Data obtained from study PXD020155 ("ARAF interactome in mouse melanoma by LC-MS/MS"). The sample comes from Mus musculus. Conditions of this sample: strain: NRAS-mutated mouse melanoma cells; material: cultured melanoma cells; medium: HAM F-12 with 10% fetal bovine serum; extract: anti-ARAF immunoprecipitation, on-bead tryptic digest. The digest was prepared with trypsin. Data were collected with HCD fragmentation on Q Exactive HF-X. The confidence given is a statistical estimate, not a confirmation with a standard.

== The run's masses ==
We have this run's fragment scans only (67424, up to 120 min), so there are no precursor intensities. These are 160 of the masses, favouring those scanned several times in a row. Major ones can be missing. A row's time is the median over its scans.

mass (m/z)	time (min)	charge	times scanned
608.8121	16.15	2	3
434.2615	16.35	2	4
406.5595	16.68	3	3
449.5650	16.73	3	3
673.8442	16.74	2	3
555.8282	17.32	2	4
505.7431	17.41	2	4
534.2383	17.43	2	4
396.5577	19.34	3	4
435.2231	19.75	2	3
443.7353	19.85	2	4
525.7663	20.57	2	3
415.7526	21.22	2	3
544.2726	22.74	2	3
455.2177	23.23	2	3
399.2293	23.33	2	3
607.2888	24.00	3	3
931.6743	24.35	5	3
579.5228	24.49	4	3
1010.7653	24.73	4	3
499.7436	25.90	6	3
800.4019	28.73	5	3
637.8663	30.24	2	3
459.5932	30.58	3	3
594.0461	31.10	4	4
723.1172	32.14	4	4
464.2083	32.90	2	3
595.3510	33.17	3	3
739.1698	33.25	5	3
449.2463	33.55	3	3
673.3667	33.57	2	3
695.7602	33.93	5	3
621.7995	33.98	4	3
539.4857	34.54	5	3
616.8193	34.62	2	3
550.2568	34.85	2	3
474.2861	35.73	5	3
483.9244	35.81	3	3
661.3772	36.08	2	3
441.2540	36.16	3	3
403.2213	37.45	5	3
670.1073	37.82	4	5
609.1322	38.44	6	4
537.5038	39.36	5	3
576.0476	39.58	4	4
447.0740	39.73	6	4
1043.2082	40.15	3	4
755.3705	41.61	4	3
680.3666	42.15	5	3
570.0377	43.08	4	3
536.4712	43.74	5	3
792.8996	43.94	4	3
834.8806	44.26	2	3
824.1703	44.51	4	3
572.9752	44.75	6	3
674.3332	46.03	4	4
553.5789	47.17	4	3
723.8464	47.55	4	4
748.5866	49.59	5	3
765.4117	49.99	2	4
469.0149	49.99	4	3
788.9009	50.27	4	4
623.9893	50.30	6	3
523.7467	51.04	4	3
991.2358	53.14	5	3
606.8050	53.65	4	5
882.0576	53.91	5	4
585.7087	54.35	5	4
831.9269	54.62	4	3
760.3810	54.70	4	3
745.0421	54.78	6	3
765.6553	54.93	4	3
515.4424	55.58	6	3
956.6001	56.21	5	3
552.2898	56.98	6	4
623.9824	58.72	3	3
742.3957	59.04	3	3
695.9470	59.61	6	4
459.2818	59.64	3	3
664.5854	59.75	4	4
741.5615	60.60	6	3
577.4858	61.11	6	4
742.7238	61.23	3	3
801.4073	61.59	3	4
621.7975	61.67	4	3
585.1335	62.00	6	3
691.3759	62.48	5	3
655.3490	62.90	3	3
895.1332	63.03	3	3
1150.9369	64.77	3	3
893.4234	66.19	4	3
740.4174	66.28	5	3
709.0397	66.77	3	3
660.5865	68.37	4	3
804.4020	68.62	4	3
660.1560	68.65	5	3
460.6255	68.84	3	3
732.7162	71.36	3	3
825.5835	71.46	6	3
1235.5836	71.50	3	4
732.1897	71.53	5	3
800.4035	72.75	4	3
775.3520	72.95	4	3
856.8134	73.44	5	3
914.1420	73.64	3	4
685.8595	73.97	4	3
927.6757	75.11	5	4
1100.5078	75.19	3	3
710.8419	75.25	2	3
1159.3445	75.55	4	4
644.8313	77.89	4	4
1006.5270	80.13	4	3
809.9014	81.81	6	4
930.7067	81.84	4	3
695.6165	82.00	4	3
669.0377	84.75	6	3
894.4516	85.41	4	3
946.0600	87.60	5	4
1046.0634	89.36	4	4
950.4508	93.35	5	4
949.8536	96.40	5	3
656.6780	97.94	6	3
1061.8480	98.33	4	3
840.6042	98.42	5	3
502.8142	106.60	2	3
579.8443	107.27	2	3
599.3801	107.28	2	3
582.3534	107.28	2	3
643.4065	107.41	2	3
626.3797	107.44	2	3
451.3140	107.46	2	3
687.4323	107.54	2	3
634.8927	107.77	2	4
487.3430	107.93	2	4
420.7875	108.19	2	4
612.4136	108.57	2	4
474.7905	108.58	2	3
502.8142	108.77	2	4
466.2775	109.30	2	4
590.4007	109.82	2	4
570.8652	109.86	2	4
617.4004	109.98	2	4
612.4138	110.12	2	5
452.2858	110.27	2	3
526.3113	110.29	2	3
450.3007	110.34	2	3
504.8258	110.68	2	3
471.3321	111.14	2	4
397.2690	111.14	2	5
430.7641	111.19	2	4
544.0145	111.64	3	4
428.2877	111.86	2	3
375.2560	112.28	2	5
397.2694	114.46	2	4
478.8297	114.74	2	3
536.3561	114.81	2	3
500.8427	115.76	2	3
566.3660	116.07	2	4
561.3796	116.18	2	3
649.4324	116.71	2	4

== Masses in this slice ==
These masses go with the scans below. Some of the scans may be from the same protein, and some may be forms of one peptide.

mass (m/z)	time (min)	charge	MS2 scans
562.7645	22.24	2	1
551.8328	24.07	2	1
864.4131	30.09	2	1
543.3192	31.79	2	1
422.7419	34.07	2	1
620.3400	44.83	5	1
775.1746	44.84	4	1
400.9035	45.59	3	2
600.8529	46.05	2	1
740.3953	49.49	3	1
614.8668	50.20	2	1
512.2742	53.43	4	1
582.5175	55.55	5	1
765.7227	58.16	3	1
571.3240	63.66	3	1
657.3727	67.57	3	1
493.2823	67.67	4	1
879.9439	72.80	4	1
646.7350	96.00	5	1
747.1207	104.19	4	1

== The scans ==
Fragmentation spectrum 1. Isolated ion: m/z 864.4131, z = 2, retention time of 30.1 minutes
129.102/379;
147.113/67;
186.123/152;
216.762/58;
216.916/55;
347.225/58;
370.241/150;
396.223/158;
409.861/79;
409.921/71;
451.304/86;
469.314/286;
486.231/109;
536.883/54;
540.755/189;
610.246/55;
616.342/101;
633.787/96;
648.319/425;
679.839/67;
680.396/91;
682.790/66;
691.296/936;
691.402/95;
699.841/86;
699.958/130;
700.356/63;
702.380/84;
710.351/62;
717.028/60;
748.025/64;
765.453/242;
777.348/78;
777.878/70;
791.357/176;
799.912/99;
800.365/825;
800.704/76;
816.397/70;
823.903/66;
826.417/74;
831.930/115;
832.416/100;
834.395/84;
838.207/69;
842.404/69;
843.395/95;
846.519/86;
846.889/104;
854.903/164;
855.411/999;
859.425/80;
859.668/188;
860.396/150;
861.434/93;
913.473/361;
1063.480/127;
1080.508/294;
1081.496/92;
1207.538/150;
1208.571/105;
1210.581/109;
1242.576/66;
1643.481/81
Peptide: [Acetyl]-ASERPREPDGEDSIK
Estimated confidence: 99%
Explained peaks:
129.102	y1-H2O
147.113	y1
347.225	y3
486.231	b4
540.755	b9^2
633.787	b11^2
648.319	y6
682.790	b12-NH3^2
691.296	b12^2
699.841	y12^2
791.357	b14^2
855.411	precursor-H2O^2
860.396	y8
1063.480	b9-NH3
1080.508	b9
1242.576	y11

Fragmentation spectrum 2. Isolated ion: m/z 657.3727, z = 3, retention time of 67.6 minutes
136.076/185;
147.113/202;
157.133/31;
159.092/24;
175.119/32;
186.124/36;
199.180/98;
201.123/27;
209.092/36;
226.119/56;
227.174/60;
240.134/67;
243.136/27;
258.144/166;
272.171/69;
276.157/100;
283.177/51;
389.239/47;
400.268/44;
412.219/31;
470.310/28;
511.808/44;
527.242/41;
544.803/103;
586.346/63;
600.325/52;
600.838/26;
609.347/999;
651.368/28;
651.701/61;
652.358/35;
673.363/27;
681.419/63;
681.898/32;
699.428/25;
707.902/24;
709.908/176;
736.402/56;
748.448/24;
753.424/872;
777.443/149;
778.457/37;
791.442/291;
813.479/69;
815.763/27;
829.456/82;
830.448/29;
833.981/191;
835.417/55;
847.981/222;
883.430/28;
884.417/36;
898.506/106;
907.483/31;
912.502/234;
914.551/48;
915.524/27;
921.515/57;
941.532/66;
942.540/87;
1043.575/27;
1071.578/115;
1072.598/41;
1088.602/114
Peptide: RLSLPADIRLPEGYLEK
Estimated confidence: 99%
Explained peaks:
136.076	imm(Y)
147.113	y1
201.123	internal-LS
258.144	y2-H2O
276.157	y2
389.239	y3
470.310	b4
511.808	b9^2
600.838	y10-NH3^2
609.347	y10^2
651.368	precursor-H2O^3
651.701	precursor-NH3^3
709.908	b13^2
736.402	b7-NH3
753.424	b7
791.442	b14^2
835.417	y7
847.981	b15^2
898.506	y16-H2O^2
912.502	b16^2

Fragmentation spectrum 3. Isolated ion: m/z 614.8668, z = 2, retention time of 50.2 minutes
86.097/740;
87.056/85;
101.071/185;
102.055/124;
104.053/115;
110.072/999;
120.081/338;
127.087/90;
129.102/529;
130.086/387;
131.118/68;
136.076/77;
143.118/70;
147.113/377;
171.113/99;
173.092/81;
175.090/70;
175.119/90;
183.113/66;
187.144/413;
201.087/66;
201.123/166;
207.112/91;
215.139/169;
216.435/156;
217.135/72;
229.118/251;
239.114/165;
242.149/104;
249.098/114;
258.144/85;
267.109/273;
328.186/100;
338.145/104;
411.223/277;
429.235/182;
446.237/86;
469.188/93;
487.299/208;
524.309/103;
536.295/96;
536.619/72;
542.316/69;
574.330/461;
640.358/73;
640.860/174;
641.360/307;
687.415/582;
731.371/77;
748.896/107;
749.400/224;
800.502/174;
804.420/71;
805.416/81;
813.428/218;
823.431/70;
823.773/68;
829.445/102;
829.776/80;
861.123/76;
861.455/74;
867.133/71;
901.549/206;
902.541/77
Peptide: LDVTILSPSRK
Estimated confidence: 99%
Explained peaks:
86.097	imm(L/I)
129.102	y1-H2O
130.086	y1-NH3
147.113	y1
201.123	a2
229.118	b2
328.186	b3
411.223	b4-H2O
429.235	b4
487.299	y4
524.309	b5-H2O
542.316	b5
574.330	y5
687.415	y6
800.502	y7
901.549	y8

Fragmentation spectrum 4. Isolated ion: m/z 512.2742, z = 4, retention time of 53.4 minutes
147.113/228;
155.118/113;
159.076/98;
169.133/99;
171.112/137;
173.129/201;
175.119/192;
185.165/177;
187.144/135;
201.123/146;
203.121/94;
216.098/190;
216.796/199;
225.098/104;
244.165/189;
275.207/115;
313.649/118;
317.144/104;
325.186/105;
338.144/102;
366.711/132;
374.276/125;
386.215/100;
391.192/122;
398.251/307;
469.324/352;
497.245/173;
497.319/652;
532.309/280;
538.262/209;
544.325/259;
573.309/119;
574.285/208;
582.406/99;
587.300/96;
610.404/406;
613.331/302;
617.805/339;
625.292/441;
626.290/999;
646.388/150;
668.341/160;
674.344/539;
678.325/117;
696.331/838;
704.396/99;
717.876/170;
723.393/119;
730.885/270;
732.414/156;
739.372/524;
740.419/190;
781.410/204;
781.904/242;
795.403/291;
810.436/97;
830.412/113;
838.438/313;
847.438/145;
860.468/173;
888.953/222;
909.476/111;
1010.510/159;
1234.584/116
Peptide: LGVTNTIISHYDGRQFPK
Estimated confidence: 99%
Explained peaks:
147.113	y1
171.112	b2
244.165	y2
317.144	internal-TNT
366.711	y6^2
497.245	y8-NH3^2
574.285	y9^2
617.805	y10^2
674.344	y11^2
730.885	y12^2
732.414	y6
781.410	y13^2
830.412	y7-NH3
838.438	y14^2
847.438	y7
888.953	y15^2
1010.510	y8
1234.584	y10

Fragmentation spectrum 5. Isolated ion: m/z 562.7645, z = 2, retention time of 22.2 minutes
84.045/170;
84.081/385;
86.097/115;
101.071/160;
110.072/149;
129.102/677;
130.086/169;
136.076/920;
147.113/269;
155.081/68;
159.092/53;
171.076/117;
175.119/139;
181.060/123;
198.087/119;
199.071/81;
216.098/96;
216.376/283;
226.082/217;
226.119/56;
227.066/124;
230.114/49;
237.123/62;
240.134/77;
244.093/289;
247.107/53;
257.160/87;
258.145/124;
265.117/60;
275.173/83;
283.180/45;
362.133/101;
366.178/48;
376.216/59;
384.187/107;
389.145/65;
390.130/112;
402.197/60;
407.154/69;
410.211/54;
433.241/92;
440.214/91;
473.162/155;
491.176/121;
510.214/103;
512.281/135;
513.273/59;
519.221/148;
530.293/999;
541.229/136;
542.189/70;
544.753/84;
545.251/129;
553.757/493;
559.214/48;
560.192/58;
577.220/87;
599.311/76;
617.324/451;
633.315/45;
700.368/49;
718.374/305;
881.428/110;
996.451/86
Peptide: QDYTSPGTQK
Estimated confidence: 99%
Explained peaks:
84.045	imm(Q-NH3)
84.081	imm(K-NH3)
101.071	a1
129.102	y1-H2O
130.086	y1-NH3
136.076	imm(Y)
147.113	y1
155.081	internal-PG
216.098	a2
226.082	b2-H2O
227.066	b2-NH3
230.114	internal-TQ
237.123	internal-YT-CO
244.093	b2
247.107	internal-YT-H2O
257.160	y2-H2O
258.145	y2-NH3
265.117	internal-YT
275.173	y2
376.216	y3
384.187	internal-PGTQ
389.145	b3-H2O
390.130	b3-NH3
407.154	b3
433.241	y4
491.176	b4-NH3
512.281	y5-H2O
513.273	y5-NH3
530.293	y5
553.757	precursor-H2O^2
577.220	b5-H2O
599.311	y6-H2O
617.324	y6
700.368	y7-H2O
718.374	y7
881.428	y8

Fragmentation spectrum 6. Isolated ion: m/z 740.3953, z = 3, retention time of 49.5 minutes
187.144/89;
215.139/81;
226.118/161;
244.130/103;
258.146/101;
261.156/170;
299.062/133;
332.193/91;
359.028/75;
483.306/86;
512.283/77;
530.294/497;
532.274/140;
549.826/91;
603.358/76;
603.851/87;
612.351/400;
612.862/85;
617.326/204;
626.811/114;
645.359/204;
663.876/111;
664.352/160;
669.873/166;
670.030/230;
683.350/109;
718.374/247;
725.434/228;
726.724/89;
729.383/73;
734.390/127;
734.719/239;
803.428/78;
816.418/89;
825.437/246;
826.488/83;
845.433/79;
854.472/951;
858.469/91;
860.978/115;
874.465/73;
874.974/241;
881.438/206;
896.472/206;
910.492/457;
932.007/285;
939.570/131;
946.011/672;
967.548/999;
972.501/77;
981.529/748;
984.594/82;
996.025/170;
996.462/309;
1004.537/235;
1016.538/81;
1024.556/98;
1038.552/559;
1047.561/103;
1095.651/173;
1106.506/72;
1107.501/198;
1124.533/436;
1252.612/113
Against scan 5, the neutral mass is about 1094.65 Da heavier. Recurring here: scan 5's y5, y6, y7 and y8.
Peptide: RNVLELEIKQDYTSPGTQK
Estimated confidence: 99%
Explained peaks:
258.146	y2-NH3
483.306	b4
512.283	y5-H2O
530.294	y5
603.358	b10-H2O^2
603.851	b10-NH3^2
612.351	b5
617.326	y6
626.811	y11^2
669.873	b11^2
683.350	y12^2
718.374	y7
725.434	b6
734.390	precursor-H2O^3
734.719	precursor-NH3^3
845.433	b14^2
854.472	b7
881.438	y8
967.548	b8
996.462	y9
1095.651	b9
1106.506	y10-H2O
1107.501	y10-NH3
1124.533	y10
1252.612	y11

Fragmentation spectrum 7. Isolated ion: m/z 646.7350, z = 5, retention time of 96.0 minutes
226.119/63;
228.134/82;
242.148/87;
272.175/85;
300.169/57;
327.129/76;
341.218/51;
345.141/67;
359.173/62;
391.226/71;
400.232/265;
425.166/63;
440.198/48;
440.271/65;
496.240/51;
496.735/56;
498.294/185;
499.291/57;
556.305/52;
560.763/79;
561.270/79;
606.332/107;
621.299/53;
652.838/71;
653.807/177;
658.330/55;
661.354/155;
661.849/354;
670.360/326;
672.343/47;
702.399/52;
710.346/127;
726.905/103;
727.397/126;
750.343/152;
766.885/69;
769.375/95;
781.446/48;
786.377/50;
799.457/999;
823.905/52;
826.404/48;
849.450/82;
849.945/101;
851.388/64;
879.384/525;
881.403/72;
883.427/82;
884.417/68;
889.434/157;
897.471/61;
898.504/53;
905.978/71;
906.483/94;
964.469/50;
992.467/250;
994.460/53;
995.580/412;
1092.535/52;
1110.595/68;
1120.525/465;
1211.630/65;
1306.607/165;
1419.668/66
Peptide: VDRSYEELQWLLNMIQTDPVPYVRHK
Estimated confidence: 99%
Explained peaks:
228.134	internal-LN
242.148	internal-LQ
272.175	internal-WL-CO
300.169	internal-WL
327.129	internal-QTD-H2O
341.218	internal-LLN
345.141	internal-QTD
359.173	internal-LNM
400.232	y6^2
440.198	b7^2
440.271	y3
496.735	b8^2
498.294	y8^2
560.763	b9^2
561.270	b9^2+i
606.332	y10^2
621.299	b5
653.807	b10^2
661.354	y11-H2O^2
661.849	y11-NH3^2
670.360	y11^2
702.399	y5
710.346	b11^2
726.905	y12^2
750.343	b6
766.885	b12^2
799.457	y6
823.905	b13^2
849.450	y14^2
849.945	y14^2+i
851.388	a7
879.384	b7
889.434	b14^2
897.471	y15-NH3^2
905.978	y15^2
906.483	y15^2+i
964.469	a8
992.467	b8
995.580	y8
1092.535	a9
1110.595	y9
1120.525	b9
1211.630	y10
1306.607	b10
1419.668	b11

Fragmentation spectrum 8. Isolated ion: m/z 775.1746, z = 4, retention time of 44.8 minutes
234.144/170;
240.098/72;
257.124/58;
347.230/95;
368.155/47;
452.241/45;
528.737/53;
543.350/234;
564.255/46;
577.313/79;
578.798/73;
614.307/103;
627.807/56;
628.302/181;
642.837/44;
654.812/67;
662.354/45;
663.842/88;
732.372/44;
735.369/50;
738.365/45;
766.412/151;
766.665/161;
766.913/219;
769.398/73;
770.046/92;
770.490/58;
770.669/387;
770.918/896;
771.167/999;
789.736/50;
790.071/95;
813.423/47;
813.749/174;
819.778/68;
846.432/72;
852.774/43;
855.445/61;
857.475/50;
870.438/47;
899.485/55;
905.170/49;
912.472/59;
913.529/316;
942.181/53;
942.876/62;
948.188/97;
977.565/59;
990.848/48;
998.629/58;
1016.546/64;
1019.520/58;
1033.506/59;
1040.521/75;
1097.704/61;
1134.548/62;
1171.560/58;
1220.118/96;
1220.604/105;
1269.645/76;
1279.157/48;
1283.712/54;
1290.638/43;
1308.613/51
Peptide: QQQQQHASHAKPSSRPVVFSVGAVPVLSK
Estimated confidence: 90%
Explained peaks:
234.144	y2
240.098	b2-NH3
257.124	b2
347.230	y3
368.155	b3-NH3
528.737	b9-NH3^2
543.350	y5
564.255	b10-NH3^2
627.807	b11-H2O^2
628.302	b11-NH3^2
770.669	precursor-H2O^4
770.918	precursor-NH3^4
771.167	precursor-NH3^4+i
905.170	y26^3
913.529	y18^2
977.565	y19^2
1220.118	b23-NH3^2
1269.645	b24-NH3^2

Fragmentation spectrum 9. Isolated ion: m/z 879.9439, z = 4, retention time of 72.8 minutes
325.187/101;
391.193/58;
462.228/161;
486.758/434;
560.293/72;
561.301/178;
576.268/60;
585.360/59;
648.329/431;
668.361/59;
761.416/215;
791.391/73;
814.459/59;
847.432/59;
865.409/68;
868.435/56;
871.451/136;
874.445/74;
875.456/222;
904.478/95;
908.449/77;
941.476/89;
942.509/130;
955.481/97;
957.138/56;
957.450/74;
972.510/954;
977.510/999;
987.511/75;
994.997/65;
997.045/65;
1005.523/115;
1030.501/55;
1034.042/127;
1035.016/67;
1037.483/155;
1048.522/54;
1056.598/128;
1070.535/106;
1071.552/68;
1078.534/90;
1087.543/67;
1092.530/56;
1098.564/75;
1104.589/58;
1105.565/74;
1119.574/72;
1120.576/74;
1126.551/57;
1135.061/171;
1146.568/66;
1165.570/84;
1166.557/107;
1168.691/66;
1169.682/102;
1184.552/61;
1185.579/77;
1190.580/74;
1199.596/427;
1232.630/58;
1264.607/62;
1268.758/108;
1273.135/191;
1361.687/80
Peptide: SKPSYEVLTVQEPPRIEDAEEFPNLSVASER
Estimated confidence: 99%
Explained peaks:
325.187	internal-PNL
391.193	y3
462.228	y4
486.758	y9^2
560.293	y10^2
561.301	y5
576.268	internal-PSYEV
648.329	y6
761.416	y7
791.391	b7
875.456	y8
904.478	b8
955.481	y9-NH3
957.138	b25^3
972.510	y9
977.510	b17^2
987.511	b9-H2O
1005.523	b9
1035.016	b18^2
1070.535	b19^2
1078.534	y19^2
1104.589	b10
1119.574	y10
1120.576	y10+i
1126.551	b20-NH3^2
1135.061	b20^2
1190.580	b21-H2O^2
1199.596	b21^2
1232.630	b11
1264.607	b22-NH3^2
1273.135	b22^2
1361.687	b12

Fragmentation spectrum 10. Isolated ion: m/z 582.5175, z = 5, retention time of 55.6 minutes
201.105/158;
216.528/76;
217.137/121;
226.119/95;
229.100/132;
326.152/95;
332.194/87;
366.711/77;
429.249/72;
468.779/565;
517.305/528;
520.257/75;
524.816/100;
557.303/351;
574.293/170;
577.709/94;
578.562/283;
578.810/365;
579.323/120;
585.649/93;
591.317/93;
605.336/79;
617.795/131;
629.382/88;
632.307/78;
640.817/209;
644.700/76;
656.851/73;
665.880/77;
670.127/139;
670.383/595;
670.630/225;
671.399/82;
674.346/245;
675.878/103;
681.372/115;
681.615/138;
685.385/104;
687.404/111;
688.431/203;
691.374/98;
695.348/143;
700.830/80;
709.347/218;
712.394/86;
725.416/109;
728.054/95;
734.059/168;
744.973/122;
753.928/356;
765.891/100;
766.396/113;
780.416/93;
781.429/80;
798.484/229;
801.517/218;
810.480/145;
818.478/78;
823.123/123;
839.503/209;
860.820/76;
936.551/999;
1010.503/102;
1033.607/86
Compared with scan 4, this peptide measures about 862.48 Da heavier. The peaks in common include scan 4's y6^2, y8, y9^2, y10^2 and y11^2. Shifted by that mass: scan 4's b2 to 1033.607 (b10 here).
Peptide: SVVGNLHRLGVTNTIISHYDGRQFPK
Estimated confidence: 90%
Explained peaks:
366.711	y6^2
517.305	b10^2
574.293	y9^2
617.795	y10^2
674.346	y11^2
780.416	y20^3
781.429	b15^2
1010.503	y8
1033.607	b10

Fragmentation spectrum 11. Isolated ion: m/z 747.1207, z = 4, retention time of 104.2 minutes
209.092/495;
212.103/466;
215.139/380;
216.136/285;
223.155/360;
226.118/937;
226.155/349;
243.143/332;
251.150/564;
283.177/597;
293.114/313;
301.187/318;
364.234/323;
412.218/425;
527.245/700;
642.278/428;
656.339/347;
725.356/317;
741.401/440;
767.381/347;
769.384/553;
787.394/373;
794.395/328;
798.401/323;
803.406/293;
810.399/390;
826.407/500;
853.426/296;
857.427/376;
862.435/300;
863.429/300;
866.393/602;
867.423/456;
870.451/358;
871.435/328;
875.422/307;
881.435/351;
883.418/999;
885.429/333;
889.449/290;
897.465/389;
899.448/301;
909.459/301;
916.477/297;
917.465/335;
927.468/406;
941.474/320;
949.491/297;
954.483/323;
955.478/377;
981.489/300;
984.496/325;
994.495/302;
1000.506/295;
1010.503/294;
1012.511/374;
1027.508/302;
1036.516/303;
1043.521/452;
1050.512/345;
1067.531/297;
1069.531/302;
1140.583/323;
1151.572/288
Peptide: unassigned

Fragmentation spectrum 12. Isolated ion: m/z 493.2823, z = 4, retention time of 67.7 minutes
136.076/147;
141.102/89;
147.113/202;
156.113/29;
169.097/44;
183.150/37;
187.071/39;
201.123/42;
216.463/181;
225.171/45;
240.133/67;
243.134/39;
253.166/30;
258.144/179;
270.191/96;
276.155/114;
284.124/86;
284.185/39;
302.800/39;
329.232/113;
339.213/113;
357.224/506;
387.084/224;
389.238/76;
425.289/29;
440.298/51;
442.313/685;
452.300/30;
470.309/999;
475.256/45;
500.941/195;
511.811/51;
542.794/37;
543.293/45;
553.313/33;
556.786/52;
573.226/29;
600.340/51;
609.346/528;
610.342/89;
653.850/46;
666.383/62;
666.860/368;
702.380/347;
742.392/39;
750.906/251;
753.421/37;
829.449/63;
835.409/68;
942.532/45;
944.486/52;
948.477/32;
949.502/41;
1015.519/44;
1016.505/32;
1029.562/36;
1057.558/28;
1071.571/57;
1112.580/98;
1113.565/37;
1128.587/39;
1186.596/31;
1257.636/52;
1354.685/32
Same neutral mass as scan 2, at another charge and at about the same time. The peaks in common include that scan's b4, b7, b9^2, y1, y2, y3, y7 and y10^2.
Peptide: RLSLPADIRLPEGYLEK
Estimated confidence: 99%
Explained peaks:
136.076	imm(Y)
141.102	internal-PA-CO
147.113	y1
169.097	internal-PA
187.071	internal-AD
201.123	internal-LS
243.134	internal-LE
253.166	b2-NH3
258.144	y2-H2O
270.191	b2
276.155	y2
284.124	internal-PAD
284.185	b5^2
329.232	a3
339.213	b3-H2O
357.224	b3
389.238	y3
442.313	a4
452.300	b4-H2O
470.309	b4
500.941	y13^3
511.811	b9^2
600.340	y10-H2O^2
609.346	y10^2
666.860	y11^2
702.380	y12^2
742.392	y13-NH3^2
750.906	y13^2
753.421	b7
835.409	y7

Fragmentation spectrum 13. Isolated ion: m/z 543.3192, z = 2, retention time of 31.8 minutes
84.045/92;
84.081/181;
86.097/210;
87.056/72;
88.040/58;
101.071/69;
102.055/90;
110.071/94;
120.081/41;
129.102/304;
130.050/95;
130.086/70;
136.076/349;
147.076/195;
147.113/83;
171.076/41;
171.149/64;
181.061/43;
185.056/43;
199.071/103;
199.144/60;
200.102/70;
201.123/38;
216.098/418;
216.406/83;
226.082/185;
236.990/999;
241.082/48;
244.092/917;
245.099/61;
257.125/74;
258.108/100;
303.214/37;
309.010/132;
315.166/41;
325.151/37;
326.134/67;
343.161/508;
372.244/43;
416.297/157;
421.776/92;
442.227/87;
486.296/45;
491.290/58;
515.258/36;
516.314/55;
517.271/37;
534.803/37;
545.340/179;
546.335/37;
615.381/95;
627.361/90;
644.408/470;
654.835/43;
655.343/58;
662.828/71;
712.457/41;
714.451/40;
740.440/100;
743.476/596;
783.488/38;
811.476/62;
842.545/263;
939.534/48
Peptide: NEVVVELRK
Estimated confidence: 99%
Explained peaks:
84.045	imm(E-H2O)
84.081	imm(K-NH3)
86.097	imm(L/I)
87.056	a1
102.055	imm(E)
129.102	y1-H2O
130.086	y1-NH3
147.113	y1
171.149	internal-VV-CO
199.144	internal-VV
216.098	a2
226.082	b2-H2O
244.092	b2
303.214	y2
315.166	a3
325.151	b3-H2O
326.134	b3-NH3
343.161	b3
372.244	y6^2
416.297	y3
421.776	y7^2
442.227	b4
486.296	y8^2
534.803	precursor-NH3^2
545.340	y4
644.408	y5
743.476	y6
842.545	y7

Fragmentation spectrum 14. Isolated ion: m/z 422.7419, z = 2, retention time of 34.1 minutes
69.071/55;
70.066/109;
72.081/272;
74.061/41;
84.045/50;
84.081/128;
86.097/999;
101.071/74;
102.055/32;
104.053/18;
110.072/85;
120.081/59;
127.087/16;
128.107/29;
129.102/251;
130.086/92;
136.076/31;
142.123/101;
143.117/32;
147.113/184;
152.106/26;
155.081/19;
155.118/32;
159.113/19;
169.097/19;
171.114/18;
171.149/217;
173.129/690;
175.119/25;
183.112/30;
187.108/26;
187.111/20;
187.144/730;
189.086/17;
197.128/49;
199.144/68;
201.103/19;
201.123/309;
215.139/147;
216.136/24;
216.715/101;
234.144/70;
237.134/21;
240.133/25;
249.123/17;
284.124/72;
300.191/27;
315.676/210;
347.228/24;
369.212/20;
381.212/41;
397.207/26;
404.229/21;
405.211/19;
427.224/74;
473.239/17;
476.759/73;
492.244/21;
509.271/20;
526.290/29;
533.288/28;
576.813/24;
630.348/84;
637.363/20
Peptide: TLPGELSK
Estimated confidence: 99%
Explained peaks:
70.066	imm(P)
74.061	a1
84.045	imm(E-H2O)
84.081	imm(K-NH3)
86.097	imm(L/I)
102.055	imm(E)
127.087	internal-PG-CO
129.102	y1-H2O
130.086	y1-NH3
147.113	y1
155.081	internal-PG
173.129	internal-LS-CO
183.112	internal-LS-H2O
187.144	a2
197.128	b2-H2O
201.123	internal-LS
215.139	b2
216.136	y2-H2O
234.144	y2
284.124	internal-PGE
315.676	y6^2
347.228	y3
369.212	b4
397.207	internal-LPGE
533.288	y5
630.348	y6

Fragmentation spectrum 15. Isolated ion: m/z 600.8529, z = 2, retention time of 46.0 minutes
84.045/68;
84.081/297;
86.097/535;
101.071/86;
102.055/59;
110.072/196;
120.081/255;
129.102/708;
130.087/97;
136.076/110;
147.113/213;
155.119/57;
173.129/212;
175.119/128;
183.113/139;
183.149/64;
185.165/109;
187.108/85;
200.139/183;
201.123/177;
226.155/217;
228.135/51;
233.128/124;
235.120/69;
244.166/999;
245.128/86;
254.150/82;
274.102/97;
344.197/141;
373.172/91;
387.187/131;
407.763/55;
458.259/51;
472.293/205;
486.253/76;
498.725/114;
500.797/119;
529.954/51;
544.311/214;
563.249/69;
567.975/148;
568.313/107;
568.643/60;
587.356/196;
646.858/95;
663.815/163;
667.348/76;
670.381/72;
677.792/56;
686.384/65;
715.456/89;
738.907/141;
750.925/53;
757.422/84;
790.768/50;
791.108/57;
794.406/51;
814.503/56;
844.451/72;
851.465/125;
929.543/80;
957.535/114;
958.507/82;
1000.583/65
Peptide: LSADVKPFVPK
Estimated confidence: 99%
Explained peaks:
84.081	imm(K-NH3)
86.097	imm(L/I)
120.081	imm(F)
129.102	y1-H2O
130.087	y1-NH3
147.113	y1
173.129	a2
183.113	b2-H2O
201.123	b2
226.155	y2-H2O
244.166	y2
245.128	internal-PF
254.150	b3-H2O
274.102	internal-SAD
344.197	internal-PFV
373.172	internal-SADV
387.187	b4
407.763	y7^2
458.259	a5
472.293	y4-H2O
486.253	b5
500.797	y9^2
544.311	y10^2
587.356	y5
715.456	y6
929.543	y8
957.535	b9
1000.583	y9

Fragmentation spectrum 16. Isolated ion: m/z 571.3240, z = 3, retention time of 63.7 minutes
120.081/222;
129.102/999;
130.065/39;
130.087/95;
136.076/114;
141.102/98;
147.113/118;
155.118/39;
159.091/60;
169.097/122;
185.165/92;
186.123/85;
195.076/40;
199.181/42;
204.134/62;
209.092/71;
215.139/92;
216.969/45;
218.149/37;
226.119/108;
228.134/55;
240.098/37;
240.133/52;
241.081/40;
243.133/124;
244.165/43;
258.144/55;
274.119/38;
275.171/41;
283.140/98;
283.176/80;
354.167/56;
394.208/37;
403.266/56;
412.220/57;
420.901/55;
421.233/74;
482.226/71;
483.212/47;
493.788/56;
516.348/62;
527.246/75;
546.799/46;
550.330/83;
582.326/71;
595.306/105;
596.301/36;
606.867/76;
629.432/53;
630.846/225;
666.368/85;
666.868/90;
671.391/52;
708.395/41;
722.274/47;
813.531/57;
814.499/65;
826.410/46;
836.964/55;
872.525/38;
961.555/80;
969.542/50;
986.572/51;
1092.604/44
Peptide: QELELLNNELLKQK
Estimated confidence: 99%
Explained peaks:
129.102	y1-H2O
130.087	y1-NH3
147.113	y1
240.098	b2-H2O
241.081	b2-NH3
258.144	y2-NH3
275.171	y2
354.167	b3-NH3
403.266	y3
482.226	b4-H2O
483.212	b4-NH3
493.788	y8^2
516.348	y4
550.330	y9^2
595.306	b5-H2O
596.301	b5-NH3
606.867	y10^2
629.432	y5
671.391	y11^2
708.395	b6-H2O
872.525	y7
969.542	y8-NH3
986.572	y8

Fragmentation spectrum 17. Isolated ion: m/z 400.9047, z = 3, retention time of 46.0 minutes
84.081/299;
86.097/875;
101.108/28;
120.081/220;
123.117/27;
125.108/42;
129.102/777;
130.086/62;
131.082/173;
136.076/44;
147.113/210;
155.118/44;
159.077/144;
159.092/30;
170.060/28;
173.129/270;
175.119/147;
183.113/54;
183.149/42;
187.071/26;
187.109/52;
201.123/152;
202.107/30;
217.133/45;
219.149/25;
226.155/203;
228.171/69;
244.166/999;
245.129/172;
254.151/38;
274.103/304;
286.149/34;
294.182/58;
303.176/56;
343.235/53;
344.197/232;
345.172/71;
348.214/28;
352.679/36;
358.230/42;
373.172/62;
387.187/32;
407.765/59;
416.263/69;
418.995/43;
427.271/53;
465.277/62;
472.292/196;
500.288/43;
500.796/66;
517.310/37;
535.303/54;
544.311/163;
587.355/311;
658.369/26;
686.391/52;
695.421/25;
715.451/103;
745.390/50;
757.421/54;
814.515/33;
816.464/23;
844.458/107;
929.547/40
The same neutral mass as scan 15, in a different charge state and at about the same time. The peaks in common include that scan's y1, y2, y5, y6, y7^2, y8, y9^2 and y10^2.
Peptide: LSADVKPFVPK
Estimated confidence: 99%
Explained peaks:
84.081	imm(K-NH3)
86.097	imm(L/I)
101.108	imm(K)
120.081	imm(F)
129.102	y1-H2O
130.086	y1-NH3
131.082	internal-SA-CO
147.113	y1
159.077	internal-SA
173.129	a2
183.113	b2-H2O
187.071	internal-AD
201.123	b2
217.133	internal-PF-CO
226.155	y2-H2O
228.171	internal-VK
244.166	y2
245.129	internal-PF
254.151	b3-H2O
274.103	internal-SAD
294.182	y5^2
343.235	y3
344.197	internal-PFV
358.230	y6^2
373.172	internal-SADV
387.187	b4
407.765	y7^2
465.277	y8^2
472.292	y4-H2O
500.796	y9^2
535.303	y10-H2O^2
544.311	y10^2
587.355	y5
715.451	y6
814.515	y7
929.547	y8

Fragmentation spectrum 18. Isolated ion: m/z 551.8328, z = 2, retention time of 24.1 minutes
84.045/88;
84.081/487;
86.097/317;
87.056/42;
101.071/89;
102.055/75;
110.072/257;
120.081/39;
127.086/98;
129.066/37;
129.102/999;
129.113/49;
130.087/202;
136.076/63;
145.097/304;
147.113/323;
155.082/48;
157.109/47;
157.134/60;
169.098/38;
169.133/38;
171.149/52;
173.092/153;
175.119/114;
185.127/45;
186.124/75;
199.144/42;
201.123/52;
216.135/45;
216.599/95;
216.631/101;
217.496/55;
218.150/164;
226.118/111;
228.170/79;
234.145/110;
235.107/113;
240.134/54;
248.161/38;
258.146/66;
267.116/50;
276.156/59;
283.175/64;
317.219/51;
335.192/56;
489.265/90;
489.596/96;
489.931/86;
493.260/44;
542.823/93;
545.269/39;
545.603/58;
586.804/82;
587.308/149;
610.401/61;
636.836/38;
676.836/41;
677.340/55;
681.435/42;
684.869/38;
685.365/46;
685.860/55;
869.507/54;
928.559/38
Peptide: RQIVIASTSK
Estimated confidence: 99%
Explained peaks:
84.045	imm(Q-NH3)
84.081	imm(K-NH3)
86.097	imm(L/I)
101.071	imm(Q)
129.102	y1-H2O
129.113	a1
130.087	y1-NH3
147.113	y1
216.135	y2-H2O
234.145	y2
335.192	y3
493.260	y5
542.823	precursor-H2O^2
610.401	b5
681.435	b6
869.507	b8
928.559	y9-H2O

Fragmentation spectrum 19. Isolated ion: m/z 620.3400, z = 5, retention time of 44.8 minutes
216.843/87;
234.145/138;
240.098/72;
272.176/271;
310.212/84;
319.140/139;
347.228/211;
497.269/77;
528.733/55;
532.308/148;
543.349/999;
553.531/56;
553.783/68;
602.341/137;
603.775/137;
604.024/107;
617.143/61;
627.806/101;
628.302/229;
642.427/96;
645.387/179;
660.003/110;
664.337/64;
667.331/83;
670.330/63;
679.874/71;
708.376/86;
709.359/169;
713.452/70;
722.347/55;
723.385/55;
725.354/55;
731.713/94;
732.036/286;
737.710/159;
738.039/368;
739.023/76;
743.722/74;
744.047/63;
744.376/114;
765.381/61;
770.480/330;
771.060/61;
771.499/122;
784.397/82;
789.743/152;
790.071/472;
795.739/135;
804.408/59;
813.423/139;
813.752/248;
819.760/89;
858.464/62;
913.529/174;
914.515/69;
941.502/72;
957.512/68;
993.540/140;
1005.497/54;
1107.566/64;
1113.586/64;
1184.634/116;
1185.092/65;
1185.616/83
The same neutral mass as scan 8, at another charge and at about the same time. The peaks in common include that scan's y2, y3, y5 and y18^2.
Peptide: QQQQQHASHAKPSSRPVVFSVGAVPVLSK
Estimated confidence: 90%
Explained peaks:
234.145	y2
240.098	b2-NH3
272.176	y5^2
310.212	internal-PVL
347.228	y3
528.733	b9-NH3^2
543.349	y5
627.806	b11-H2O^2
628.302	b11-NH3^2
642.427	y6
713.452	y7
743.722	b20^3
770.480	y8
795.739	b22^3
913.529	y18^2

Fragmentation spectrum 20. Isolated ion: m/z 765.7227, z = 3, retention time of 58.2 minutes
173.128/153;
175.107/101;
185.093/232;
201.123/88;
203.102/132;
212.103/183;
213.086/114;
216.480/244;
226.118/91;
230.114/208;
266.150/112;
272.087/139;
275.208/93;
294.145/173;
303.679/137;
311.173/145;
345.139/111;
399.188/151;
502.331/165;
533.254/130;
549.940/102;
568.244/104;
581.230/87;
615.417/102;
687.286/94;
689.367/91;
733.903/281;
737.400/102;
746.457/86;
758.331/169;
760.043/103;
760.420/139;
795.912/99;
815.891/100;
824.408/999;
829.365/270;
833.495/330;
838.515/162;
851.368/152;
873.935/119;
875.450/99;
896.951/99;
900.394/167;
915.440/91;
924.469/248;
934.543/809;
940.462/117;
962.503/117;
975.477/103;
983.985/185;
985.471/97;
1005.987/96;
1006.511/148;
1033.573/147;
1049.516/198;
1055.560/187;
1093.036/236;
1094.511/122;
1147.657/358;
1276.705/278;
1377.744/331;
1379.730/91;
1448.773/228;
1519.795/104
Peptide: QTVSSDSAAATENVTSMINLKK
Estimated confidence: 99%
Explained peaks:
173.128	internal-TV-CO
201.123	internal-TV
212.103	b2-H2O
213.086	b2-NH3
230.114	b2
275.208	y2
311.173	b3-H2O
345.139	internal-TEN
399.188	b4-NH3
502.331	y4
615.417	y5
687.286	b7-H2O
689.367	y12^2
746.457	y6
758.331	b8-H2O
760.043	precursor-NH3^3
760.420	y14^2
829.365	b9-H2O
833.495	y7
896.951	y17^2
900.394	b10-H2O
934.543	y8
940.462	y18^2
975.477	y19-NH3^2
983.985	y19^2
1147.657	y10
1276.705	y11
1377.744	y12
1448.773	y13
1519.795	y14

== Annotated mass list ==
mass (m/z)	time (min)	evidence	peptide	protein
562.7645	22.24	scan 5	QDYTSPGTQK	Taf2
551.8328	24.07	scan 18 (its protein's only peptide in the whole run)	RQIVIASTSK	Dnttip2 (rests on one peptide)
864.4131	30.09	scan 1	[Acetyl]-ASERPREPDGEDSIK	Secisbp2
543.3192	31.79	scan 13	NEVVVELRK	Kpna4
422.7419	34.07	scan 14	TLPGELSK	Nop2
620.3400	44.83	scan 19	QQQQQHASHAKPSSRPVVFSVGAVPVLSK	Secisbp2
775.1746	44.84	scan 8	QQQQQHASHAKPSSRPVVFSVGAVPVLSK	Secisbp2
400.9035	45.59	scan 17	LSADVKPFVPK	Secisbp2
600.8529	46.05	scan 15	LSADVKPFVPK	Secisbp2
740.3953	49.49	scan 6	RNVLELEIKQDYTSPGTQK	Taf2
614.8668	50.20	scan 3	LDVTILSPSRK	Flnb
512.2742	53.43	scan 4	LGVTNTIISHYDGRQFPK	Nop2
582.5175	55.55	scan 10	SVVGNLHRLGVTNTIISHYDGRQFPK	Nop2
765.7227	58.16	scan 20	QTVSSDSAAATENVTSMINLKK	Secisbp2
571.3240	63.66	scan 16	QELELLNNELLKQK	Angptl2
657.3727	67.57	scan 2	RLSLPADIRLPEGYLEK	Cdk16
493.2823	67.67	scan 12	RLSLPADIRLPEGYLEK	Cdk16
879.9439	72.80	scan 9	SKPSYEVLTVQEPPRIEDAEEFPNLSVASER	Secisbp2
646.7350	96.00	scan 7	VDRSYEELQWLLNMIQTDPVPYVRHK	Taf2
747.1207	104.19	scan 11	no label	-

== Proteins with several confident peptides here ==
- Scans 1, 8, 9, 15, 17, 19 and 20: 5 peptides of Selenocysteine insertion sequence-binding protein 2 (Secisbp2, Q3U1C4). These scans cover residues 2-27, 308-329, 388-418 and 462-490 of its 858 residues.
- Scans 4, 10 and 14: 3 peptides of 28S rRNA (cytosine-C(5))-methyltransferase (Nop2, Q922K7). These scans cover residues 73-80 and 409-434 of its 793 residues.
- Scans 5, 6 and 7: 3 peptides of Transcription initiation factor TFIID subunit 2 (Taf2, Q8C176). These scans cover residues 531-549 and 890-915 of its 1104 residues.